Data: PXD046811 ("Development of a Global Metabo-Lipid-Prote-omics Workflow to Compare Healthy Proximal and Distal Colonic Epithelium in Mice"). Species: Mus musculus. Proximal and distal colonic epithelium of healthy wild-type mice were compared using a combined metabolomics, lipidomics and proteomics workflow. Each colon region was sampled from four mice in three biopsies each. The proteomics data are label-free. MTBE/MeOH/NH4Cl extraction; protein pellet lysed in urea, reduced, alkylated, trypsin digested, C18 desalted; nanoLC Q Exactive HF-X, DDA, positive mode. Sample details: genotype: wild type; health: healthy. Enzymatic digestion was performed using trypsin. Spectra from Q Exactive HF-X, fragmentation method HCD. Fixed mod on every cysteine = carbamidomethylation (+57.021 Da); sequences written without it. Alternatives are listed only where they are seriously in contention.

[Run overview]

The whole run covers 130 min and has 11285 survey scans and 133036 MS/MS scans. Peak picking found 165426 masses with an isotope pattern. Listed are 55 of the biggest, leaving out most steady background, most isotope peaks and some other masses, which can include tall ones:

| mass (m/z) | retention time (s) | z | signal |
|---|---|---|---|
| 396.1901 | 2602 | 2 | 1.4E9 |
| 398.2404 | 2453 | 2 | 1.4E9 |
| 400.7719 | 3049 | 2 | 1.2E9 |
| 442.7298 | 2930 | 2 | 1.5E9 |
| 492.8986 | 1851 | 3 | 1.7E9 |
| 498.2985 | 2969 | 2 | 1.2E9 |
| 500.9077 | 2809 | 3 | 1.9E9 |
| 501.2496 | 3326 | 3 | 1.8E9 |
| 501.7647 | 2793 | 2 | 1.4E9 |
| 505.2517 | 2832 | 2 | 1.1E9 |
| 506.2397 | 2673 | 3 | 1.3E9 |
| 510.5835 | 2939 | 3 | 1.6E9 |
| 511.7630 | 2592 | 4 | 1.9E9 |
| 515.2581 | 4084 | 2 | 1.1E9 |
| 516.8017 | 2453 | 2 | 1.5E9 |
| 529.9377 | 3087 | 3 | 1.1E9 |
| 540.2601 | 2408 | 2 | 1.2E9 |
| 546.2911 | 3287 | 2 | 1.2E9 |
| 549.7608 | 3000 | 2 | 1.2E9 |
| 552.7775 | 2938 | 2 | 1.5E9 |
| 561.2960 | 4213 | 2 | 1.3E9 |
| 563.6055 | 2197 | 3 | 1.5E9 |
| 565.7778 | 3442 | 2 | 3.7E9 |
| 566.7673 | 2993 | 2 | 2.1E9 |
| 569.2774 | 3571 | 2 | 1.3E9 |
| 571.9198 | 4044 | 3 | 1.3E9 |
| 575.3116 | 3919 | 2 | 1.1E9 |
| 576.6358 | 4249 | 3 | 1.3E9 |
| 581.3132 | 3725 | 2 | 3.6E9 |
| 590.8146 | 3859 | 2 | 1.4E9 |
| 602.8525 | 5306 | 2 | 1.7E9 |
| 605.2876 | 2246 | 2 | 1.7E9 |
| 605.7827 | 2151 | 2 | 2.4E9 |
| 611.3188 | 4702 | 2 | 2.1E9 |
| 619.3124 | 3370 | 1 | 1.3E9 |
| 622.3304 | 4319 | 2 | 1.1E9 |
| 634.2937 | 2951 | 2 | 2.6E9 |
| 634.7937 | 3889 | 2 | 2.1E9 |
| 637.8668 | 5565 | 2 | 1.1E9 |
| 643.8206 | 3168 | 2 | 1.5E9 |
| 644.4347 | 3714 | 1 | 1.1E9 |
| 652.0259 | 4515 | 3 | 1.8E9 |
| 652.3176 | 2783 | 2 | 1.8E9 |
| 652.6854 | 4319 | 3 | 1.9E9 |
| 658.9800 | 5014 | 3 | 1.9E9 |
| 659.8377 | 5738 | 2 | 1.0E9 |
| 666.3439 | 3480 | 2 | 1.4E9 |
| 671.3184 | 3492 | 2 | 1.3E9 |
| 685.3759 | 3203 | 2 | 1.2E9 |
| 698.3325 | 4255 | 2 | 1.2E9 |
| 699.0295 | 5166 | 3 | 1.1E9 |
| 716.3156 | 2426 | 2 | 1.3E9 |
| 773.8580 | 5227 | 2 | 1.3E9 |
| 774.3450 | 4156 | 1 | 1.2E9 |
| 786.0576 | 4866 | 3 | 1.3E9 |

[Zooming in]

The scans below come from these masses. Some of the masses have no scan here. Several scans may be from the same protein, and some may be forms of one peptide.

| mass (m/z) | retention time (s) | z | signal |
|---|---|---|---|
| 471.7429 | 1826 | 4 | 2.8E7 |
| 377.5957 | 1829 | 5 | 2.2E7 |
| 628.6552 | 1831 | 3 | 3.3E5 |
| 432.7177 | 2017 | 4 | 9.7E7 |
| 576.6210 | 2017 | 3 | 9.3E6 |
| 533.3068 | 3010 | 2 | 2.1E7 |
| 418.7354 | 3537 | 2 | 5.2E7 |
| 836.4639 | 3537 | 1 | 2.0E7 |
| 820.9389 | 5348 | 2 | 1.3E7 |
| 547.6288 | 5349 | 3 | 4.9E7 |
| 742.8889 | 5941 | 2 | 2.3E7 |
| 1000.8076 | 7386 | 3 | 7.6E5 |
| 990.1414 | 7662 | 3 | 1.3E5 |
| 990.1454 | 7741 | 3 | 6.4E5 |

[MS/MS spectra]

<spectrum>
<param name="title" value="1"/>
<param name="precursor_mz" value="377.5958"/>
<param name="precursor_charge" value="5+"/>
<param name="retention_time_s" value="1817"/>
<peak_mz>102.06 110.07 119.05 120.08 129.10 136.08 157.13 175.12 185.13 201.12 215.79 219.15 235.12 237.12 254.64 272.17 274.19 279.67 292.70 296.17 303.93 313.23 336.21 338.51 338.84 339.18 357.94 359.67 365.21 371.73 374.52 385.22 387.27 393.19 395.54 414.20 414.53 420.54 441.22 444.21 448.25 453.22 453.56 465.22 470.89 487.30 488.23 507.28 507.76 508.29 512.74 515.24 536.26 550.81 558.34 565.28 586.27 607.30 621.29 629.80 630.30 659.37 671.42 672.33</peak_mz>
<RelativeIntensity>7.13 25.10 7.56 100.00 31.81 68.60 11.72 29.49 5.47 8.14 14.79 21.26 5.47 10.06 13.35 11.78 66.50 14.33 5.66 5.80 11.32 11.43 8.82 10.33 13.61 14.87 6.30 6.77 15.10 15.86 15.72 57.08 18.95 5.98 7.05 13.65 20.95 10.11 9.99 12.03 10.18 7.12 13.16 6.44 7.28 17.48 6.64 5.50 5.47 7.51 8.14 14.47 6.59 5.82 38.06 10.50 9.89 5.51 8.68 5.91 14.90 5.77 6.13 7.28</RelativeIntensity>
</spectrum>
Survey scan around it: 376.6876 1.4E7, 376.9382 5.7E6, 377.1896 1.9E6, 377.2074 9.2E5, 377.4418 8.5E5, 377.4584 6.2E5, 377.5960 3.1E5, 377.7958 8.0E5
Putative IDs:
  RAHHTDKFSSQDSIVR (probable, 90%)
Annotation: 110.07 (Imm-H), 120.08 (Imm-F), 175.12 (y_1), 274.19 (y_2), 359.67 (b_6++), 365.21 (b_3), 387.27 (y_3), 470.89 (b_12+++)
Another precursor seems to contribute: IRDPHGPFAACHK (4+, m/z 377.19): 385.22 (b_3), 444.21 (y_3), 515.24 (y_4), 586.27 (y_5)

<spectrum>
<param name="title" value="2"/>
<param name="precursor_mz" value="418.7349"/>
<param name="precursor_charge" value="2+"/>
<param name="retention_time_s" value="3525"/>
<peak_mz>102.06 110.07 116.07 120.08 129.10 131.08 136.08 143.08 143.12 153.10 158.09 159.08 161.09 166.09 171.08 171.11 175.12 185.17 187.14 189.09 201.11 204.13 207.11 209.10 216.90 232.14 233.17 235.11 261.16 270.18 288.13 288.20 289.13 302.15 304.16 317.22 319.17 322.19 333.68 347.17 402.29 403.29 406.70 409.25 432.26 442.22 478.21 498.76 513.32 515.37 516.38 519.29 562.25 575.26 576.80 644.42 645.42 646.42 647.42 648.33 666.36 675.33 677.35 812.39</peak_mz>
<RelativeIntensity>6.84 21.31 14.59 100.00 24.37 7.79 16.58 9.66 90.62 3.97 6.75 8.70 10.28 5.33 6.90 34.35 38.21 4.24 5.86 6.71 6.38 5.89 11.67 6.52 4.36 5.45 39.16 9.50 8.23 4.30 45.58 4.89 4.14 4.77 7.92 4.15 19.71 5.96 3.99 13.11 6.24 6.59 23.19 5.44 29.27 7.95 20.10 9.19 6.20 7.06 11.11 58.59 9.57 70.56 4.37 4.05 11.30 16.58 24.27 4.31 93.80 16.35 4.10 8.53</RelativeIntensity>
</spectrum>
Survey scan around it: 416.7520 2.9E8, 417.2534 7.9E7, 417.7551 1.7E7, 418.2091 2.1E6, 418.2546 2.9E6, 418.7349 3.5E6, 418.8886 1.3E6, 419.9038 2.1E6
Putative IDs:
  AVFSISGR (secure, 99%)
Annotation: 120.08 (Imm-F), 143.12 (a_2), 153.10 (b_2-H2O), 158.09 (y_1-NH3), 171.11 (b_2), 175.12 (y_1), 207.11 (int. FS-CO), 232.14 (y_2), 235.11 (int. FS), 302.15 (y_3-NH3), 319.17 (y_3), 333.68 (y_6++), 432.26 (y_4), 519.29 (y_5), 666.36 (y_6)

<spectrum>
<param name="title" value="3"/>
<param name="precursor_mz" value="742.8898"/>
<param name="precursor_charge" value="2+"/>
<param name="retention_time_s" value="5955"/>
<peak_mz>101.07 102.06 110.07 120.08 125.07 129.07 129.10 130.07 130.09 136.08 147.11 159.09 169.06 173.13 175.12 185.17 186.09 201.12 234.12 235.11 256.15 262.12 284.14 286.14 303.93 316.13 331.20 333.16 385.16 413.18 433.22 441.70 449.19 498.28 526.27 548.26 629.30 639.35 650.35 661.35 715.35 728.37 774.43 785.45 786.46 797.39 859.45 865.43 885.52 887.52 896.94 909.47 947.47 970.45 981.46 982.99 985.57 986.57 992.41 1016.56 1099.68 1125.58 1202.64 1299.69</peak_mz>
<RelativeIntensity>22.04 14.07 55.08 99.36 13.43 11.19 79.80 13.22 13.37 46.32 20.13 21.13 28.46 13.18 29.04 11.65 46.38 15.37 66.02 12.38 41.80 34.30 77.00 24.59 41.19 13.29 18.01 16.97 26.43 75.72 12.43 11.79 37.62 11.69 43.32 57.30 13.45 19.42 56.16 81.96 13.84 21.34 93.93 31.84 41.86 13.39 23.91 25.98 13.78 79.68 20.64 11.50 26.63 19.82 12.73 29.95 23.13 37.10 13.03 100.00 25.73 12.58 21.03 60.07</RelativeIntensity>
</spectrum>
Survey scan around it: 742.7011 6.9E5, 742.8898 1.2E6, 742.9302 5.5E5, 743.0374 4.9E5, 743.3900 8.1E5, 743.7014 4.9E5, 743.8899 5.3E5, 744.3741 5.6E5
Putative IDs:
  GQPWEIILVCNR (secure, 99%)
Annotation: 101.07 (Imm-Q), 102.06 (Imm-E), 159.09 (Imm-W), 169.06 (b_2-NH3), 175.12 (y_1), 186.09 (b_2), 413.18 (int. PWE), 449.19 (y_3), 526.27 (int. PWEI), 548.26 (y_4), 639.35 (int. PWEII), 650.35 (y_10++), 661.35 (y_5), 774.43 (y_6), 887.52 (y_7), 1016.56 (y_8), 1202.64 (y_9), 1299.69 (y_10)

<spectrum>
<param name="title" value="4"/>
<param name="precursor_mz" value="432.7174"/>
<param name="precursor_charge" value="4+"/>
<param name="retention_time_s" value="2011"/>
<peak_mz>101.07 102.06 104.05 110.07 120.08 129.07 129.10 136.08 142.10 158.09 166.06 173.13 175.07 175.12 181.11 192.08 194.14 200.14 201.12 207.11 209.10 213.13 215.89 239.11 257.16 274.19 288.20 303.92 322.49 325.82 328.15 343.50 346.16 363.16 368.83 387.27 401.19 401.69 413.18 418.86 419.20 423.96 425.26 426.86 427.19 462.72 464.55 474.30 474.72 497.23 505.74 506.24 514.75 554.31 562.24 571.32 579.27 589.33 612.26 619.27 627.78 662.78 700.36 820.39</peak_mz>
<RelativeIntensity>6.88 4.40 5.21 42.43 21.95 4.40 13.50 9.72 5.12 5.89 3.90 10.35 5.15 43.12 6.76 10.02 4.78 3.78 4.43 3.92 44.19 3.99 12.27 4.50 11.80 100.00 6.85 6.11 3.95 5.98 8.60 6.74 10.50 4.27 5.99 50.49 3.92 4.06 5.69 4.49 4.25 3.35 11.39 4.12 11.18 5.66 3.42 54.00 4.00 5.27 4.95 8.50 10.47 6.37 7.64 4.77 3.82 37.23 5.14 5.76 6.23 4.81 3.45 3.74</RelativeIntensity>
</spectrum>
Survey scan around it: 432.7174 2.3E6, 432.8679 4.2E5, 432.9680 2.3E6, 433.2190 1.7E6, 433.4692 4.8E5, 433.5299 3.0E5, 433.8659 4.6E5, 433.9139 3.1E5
Relative to scan 1, this peptide measures about 156.10 Da lighter. Shared peaks include that scan's y_1, y_2 and y_3. Moved by the same mass, divided by the ion's charge: scan 1's b_3 to 209.10 (b_2 here), b_12+++ to 418.86 (b_11+++ here).
Putative IDs:
  AHHTDKFSSQDSIVR (secure, 99%)
Annotation: 101.07 (Imm-Q), 110.07 (Imm-H), 120.08 (Imm-F), 158.09 (y_1-NH3), 173.13 (int. SI-CO), 175.07 (int. SS), 175.12 (y_1), 181.11 (a_2), 194.14 (y_3++), 201.12 (int. SI), 209.10 (b_2), 239.11 (int. HT), 257.16 (y_2-NH3), 274.19 (y_2), 328.15 (b_3-H2O), 346.16 (b_3), 387.27 (y_3), 418.86 (b_11+++), 419.20 (b_7++), 462.72 (b_8++), 474.30 (y_4), 497.23 (b_9-H2O++), 506.24 (b_9++), 562.24 (b_5), 571.32 (y_5-H2O), 589.33 (y_5), 619.27 (b_11-NH3++), 627.78 (b_11++), 662.78 (b_12-NH3++), 700.36 (y_6-NH3)

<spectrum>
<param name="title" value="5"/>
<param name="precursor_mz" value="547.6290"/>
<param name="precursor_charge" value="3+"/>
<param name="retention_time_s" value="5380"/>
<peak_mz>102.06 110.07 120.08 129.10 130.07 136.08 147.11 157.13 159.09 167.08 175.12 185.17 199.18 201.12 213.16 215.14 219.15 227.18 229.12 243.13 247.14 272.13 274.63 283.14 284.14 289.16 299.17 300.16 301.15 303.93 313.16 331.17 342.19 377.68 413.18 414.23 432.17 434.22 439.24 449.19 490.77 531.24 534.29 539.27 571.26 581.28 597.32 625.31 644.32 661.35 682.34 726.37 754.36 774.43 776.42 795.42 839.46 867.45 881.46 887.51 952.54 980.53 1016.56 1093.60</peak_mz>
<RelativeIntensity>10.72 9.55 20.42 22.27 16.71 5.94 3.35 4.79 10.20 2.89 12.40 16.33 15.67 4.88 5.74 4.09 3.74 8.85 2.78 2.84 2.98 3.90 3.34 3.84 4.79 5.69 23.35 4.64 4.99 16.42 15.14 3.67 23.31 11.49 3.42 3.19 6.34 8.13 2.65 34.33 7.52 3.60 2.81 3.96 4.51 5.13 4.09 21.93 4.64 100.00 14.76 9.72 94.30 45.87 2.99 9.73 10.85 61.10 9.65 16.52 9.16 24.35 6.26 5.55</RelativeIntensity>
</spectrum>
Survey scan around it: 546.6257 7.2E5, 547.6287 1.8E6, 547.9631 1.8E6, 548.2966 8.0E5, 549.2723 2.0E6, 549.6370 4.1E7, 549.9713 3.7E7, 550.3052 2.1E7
Compared with scan 3, this peptide measures about 156.10 Da heavier. The peaks in common include scan 3's y_1, y_3, y_5, y_6, y_7 and y_8. Shifted by that mass: scan 3's b_2 to 342.19 (b_3 here).
Putative IDs:
  RGQPWEIILVCNR (secure, 99%)
Annotation: 102.06 (Imm-E), 159.09 (Imm-W), 175.12 (y_1), 185.17 (int. LV-CO), 199.18 (int. II-CO), 213.16 (int. LV), 215.14 (int. EI-CO), 227.18 (int. II), 243.13 (int. EI), 272.13 (y_2-NH3), 274.63 (y_4++), 283.14 (int. GQP), 284.14 (int. PW), 289.16 (y_2), 313.16 (b_5++), 331.17 (y_5++), 342.19 (b_3), 377.68 (b_6++), 413.18 (int. PWE), 432.17 (y_3-NH3), 434.22 (b_7++), 439.24 (b_4), 449.19 (y_3), 490.77 (b_8++), 531.24 (y_4-NH3), 597.32 (a_5), 625.31 (b_5), 644.32 (y_5-NH3), 661.35 (y_5), 726.37 (a_6), 754.36 (b_6), 774.43 (y_6), 839.46 (a_7), 867.45 (b_7), 887.51 (y_7), 952.54 (a_8), 980.53 (b_8), 1016.56 (y_8), 1093.60 (b_9)

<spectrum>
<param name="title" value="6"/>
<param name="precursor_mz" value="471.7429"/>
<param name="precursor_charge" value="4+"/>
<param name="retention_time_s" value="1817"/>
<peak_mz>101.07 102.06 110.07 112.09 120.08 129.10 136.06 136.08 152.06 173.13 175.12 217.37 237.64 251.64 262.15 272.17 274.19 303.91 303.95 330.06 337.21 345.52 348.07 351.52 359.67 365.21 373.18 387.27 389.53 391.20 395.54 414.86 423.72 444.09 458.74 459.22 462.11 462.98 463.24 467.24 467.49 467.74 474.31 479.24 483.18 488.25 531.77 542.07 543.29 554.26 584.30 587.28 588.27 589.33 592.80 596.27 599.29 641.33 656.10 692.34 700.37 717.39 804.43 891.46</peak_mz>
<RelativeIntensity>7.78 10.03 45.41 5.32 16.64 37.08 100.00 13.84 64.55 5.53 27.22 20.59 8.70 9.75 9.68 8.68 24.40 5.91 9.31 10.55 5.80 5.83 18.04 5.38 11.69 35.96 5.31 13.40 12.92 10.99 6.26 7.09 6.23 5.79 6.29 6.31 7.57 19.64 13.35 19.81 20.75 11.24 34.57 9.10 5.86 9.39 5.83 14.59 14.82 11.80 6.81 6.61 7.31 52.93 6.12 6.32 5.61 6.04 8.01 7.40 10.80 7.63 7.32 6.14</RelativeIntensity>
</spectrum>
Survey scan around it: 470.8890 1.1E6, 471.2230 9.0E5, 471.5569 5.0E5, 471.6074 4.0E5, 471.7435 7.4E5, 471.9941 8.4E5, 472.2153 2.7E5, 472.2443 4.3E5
The same neutral mass as scan 1, at another charge and at about the same time. The peaks in common include scan 1's b_3, b_6++, y_1, y_2 and y_3.
Putative IDs:
  RAHHTDKFSSQDSIVR (secure, 99%)
Annotation: 101.07 (Imm-Q), 110.07 (Imm-H), 112.09 (Imm-R-NH3), 120.08 (Imm-F), 175.12 (y_1), 251.64 (b_4++), 274.19 (y_2), 337.21 (a_3), 359.67 (b_6++), 365.21 (b_3), 387.27 (y_3), 423.72 (b_7++), 467.24 (parent-H2O++++), 467.49 (parent-NH3++++), 467.74 (parent-NH3++++ M+1), 474.31 (y_4), 488.25 (b_8-H2O++), 531.77 (b_9-H2O++), 589.33 (y_5), 641.33 (y_11++), 700.37 (y_6-NH3), 717.39 (y_6), 804.43 (y_7), 891.46 (y_8)

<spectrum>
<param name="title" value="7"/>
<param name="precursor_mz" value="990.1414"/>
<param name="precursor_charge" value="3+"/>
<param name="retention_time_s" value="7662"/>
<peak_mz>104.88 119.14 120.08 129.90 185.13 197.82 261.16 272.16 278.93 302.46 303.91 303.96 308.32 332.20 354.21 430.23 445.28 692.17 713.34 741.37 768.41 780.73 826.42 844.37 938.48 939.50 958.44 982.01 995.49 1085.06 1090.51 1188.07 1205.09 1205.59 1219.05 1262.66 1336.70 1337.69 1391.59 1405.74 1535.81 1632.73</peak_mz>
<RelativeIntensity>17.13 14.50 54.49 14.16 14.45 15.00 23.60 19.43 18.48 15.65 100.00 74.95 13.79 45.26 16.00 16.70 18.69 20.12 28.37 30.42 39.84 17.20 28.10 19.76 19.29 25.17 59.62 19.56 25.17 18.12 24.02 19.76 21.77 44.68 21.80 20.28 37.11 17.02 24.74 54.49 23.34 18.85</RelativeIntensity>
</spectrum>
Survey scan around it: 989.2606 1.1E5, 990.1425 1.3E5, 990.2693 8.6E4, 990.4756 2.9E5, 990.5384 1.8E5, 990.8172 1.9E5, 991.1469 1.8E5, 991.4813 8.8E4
Putative IDs:
  LGTFIM[Oxidation]LFNPWLQADDVFMSNHAER (probable, 90%)
Annotation: 120.08 (Imm-F), 272.16 (b_3), 713.34 (y_6), 844.37 (y_7), 939.50 (b_8), 958.44 (y_16++), 1090.51 (y_9), 1219.05 (y_20++), 1336.70 (b_11), 1391.59 (y_12), 1632.73 (y_14)

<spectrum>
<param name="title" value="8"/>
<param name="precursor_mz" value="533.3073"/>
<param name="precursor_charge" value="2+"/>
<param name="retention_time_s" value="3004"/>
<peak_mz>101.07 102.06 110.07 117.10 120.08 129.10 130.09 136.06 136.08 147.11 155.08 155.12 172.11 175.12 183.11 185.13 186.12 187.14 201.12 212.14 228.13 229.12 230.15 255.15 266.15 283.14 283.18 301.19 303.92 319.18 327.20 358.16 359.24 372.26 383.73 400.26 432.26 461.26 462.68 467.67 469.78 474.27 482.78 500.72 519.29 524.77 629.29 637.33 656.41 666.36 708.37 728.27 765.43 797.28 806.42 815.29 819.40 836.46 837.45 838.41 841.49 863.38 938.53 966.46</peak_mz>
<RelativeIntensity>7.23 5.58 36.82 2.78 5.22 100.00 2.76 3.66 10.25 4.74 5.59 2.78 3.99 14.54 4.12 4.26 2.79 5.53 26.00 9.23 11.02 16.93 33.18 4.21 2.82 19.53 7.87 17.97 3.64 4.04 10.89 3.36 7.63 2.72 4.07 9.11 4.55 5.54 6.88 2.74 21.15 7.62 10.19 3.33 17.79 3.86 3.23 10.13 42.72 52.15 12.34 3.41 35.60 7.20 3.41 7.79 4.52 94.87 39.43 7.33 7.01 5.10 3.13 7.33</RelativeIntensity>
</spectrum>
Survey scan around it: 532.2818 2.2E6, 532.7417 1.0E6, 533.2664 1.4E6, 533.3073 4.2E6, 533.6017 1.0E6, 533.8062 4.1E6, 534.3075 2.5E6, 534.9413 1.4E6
Relative to scan 2, the neutral mass is about 229.14 Da heavier. Recurring here: that scan's y_1, y_3, y_4, y_5 and y_6. Shifted by that mass: scan 2's b_2 to 400.26 (b_4 here).
Putative IDs:
  TKAVFSISGR (secure, 99%)
Annotation: 120.08 (Imm-F), 175.12 (y_1), 212.14 (b_2-H2O), 230.15 (b_2), 283.18 (b_3-H2O), 301.19 (b_3), 319.18 (y_3), 372.26 (a_4), 400.26 (b_4), 432.26 (y_4), 474.27 (y_9-NH3++), 482.78 (y_9++), 519.29 (y_5), 666.36 (y_6), 765.43 (y_7), 836.46 (y_8)
Another precursor seems to contribute: VEEAYDLAR (2+, m/z 533.27): 229.12 (b_2), 358.16 (b_3), 359.24 (y_3), 637.33 (y_5), 708.37 (y_6), 966.46 (y_8)

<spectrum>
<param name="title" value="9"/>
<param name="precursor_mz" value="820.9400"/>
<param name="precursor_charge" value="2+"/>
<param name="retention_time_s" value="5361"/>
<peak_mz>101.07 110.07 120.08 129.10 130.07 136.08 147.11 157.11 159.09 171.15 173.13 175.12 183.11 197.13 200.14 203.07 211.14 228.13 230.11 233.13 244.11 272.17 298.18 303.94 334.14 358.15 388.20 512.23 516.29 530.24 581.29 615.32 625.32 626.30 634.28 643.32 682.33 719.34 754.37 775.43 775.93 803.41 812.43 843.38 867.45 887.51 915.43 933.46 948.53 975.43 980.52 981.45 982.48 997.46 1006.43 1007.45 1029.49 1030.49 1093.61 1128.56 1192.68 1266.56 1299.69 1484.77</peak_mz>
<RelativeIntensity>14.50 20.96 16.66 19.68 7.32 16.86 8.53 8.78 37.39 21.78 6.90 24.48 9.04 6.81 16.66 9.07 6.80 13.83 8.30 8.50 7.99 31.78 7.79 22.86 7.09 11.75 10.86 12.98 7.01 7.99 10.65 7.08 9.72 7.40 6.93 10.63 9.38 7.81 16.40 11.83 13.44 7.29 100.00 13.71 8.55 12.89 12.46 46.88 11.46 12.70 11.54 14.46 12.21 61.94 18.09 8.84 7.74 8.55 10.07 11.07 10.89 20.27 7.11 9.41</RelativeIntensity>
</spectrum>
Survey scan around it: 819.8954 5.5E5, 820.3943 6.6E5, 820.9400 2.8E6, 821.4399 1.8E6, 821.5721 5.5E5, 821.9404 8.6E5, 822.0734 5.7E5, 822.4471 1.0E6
Same neutral mass as scan 5, in a different charge state and at about the same time. The peaks in common include scan 5's b_5, b_6, b_7, b_8, b_9, y_1 and y_7.
Putative IDs:
  RGQPWEIILVCNR (secure, 99%)
Annotation: 101.07 (Imm-Q), 157.11 (y_1-H2O), 159.09 (Imm-W), 175.12 (y_1), 625.32 (b_5), 754.37 (b_6), 812.43 (parent-NH3++), 867.45 (b_7), 887.51 (y_7), 980.52 (b_8), 1093.61 (b_9), 1192.68 (b_10), 1299.69 (y_10), 1484.77 (y_12)

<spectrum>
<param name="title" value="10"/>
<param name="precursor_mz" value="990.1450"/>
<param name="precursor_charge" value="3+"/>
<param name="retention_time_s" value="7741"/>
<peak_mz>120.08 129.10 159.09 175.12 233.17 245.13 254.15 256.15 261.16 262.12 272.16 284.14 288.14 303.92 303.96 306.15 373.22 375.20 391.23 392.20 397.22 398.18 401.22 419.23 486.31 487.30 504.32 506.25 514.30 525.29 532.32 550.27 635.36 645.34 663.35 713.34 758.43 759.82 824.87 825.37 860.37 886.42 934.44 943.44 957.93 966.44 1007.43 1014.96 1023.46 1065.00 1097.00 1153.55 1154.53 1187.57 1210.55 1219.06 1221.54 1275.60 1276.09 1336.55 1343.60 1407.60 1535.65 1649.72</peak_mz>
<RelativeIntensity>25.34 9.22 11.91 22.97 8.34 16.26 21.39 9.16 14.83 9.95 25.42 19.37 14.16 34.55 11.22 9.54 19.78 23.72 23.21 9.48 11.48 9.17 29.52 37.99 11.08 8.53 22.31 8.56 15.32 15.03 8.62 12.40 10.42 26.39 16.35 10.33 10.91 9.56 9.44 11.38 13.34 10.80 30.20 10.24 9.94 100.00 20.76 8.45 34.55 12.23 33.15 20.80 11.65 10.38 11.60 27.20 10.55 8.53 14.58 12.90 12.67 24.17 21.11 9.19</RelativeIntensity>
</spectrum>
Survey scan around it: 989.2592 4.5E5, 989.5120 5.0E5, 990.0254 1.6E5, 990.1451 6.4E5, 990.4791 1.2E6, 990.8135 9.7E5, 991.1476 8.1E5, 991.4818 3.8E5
The same precursor as scan 7. A modification may sit on another residue here, which would move the fragments between the two sites. Shared peaks include that scan's b_3, y_6 and y_20++.
Putative IDs:
  LGTFIMLFNPWLQADDVFM[Oxidation]SNHAER (secure, 99%)
Annotation: 120.08 (Imm-F), 159.09 (Imm-W), 175.12 (y_1), 233.17 (int. FI-CO), 245.13 (int. IM), 254.15 (b_3-H2O), 261.16 (int. FI), 262.12 (int. FN), 272.16 (b_3), 288.14 (int. GTF-H2O), 306.15 (int. GTF), 375.20 (y_3), 391.23 (a_4), 392.20 (int. FIM), 397.22 (int. PWL), 398.18 (int. NPW), 401.22 (b_4-H2O), 419.23 (b_4), 506.25 (int. MLFN), 514.30 (b_5-H2O), 525.29 (int. PWLQ), 635.36 (a_6), 645.34 (b_6-H2O), 663.35 (b_6), 713.34 (y_6), 758.43 (b_7-H2O), 759.82 (y_13-NH3++), 824.87 (y_14++), 825.37 (y_14++ M+1), 860.37 (y_7), 934.44 (y_16-CH4SO++), 943.44 (y_8-CH4SO), 957.93 (y_16-NH3++), 966.44 (y_16++), 1007.43 (y_8), 1014.96 (y_17-NH3++), 1023.46 (y_17++), 1065.00 (y_18-CH4SO++), 1097.00 (y_18++), 1153.55 (y_19++), 1210.55 (y_20-NH3++), 1219.06 (y_20++), 1221.54 (y_10), 1275.60 (y_21++), 1276.09 (y_21++ M+1), 1336.55 (y_11), 1343.60 (y_12-CH4SO), 1407.60 (y_12), 1535.65 (y_13)

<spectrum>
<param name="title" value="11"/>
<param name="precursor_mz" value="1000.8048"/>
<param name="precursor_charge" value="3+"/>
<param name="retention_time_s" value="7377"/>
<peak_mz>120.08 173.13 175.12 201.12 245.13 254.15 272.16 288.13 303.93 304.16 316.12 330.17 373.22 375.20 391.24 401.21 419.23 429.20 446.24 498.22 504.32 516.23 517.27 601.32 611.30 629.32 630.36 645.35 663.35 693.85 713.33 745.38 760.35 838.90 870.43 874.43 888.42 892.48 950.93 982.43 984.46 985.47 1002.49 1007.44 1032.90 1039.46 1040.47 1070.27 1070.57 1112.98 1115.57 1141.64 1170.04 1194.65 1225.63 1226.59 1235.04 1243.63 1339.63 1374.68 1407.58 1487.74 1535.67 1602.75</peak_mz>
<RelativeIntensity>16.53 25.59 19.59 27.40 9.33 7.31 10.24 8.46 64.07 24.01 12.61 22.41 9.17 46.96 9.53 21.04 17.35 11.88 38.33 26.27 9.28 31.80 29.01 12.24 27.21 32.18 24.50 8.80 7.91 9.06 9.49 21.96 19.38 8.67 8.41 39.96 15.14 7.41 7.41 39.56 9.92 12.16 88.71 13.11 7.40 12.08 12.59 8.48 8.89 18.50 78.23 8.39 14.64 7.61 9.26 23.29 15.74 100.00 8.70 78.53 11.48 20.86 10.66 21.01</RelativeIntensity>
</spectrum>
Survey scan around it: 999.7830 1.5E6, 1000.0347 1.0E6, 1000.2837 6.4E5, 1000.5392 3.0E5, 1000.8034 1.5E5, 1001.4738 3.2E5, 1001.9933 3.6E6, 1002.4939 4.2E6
Relative to scan 10, the neutral mass is about 31.98 Da heavier. The peaks in common include scan 10's b_4, b_6, y_1, y_3, y_6, y_8, y_12 and y_13. Moved by the same mass, divided by the ion's charge: that scan's y_16++ to 982.43, y_17++ to 1039.46, y_18++ to 1112.98, y_20++ to 1235.04.
Putative IDs:
  LGTFIMLFNPW[Dioxidation]LQADDVFM[Oxidation]SNHAER (probable, 85%)
  another sequence or form (outside chance, 15%)
Annotation: 120.08 (Imm-F), 175.12 (y_1), 254.15 (b_3-H2O), 272.16 (b_3), 304.16 (y_2), 375.20 (y_3), 391.24 (a_4), 401.21 (b_4-H2O), 419.23 (b_4), 645.35 (b_6-H2O), 663.35 (b_6), 713.33 (y_6), 982.43 (y_16++), 1007.44 (y_8), 1039.46 (y_17++), 1112.98 (y_18++), 1235.04 (y_20++), 1407.58 (y_12), 1535.67 (y_13)

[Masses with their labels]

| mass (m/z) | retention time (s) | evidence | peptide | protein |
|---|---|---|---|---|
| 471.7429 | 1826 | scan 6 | RAHHTDKFSSQDSIVR | Tgm3 |
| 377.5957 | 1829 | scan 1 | RAHHTDKFSSQDSIVR | Tgm3 |
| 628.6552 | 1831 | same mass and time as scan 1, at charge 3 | RAHHTDKFSSQDSIVR | Tgm3 |
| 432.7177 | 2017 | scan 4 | AHHTDKFSSQDSIVR | Tgm3 |
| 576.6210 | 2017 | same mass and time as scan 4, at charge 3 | AHHTDKFSSQDSIVR | Tgm3 |
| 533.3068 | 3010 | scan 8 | TKAVFSISGR | Tgm3 |
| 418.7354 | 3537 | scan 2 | AVFSISGR | Tgm3 |
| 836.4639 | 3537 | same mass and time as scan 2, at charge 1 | AVFSISGR | Tgm3 |
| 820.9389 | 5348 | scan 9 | RGQPWEIILVCNR | Tgm3 |
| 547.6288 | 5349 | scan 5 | RGQPWEIILVCNR | Tgm3 |
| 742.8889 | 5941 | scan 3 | GQPWEIILVCNR | Tgm3 |
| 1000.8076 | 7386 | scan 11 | LGTFIMLFNPW[Dioxidation]LQADDVFM[Oxidation]SNHAER | Tgm3 |
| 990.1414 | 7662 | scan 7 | LGTFIM[Oxidation]LFNPWLQADDVFMSNHAER | Tgm3 |
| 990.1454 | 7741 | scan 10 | LGTFIMLFNPWLQADDVFM[Oxidation]SNHAER | Tgm3 |

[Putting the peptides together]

- Scans 1, 2, 3, 4, 5, 6, 7, 8, 9, 10 and 11: 7 peptides of Protein-glutamine gamma-glutamyltransferase E (Tgm3, Q08189). These scans cover residues 18-46, 70-79 and 128-152 of its 693 residues.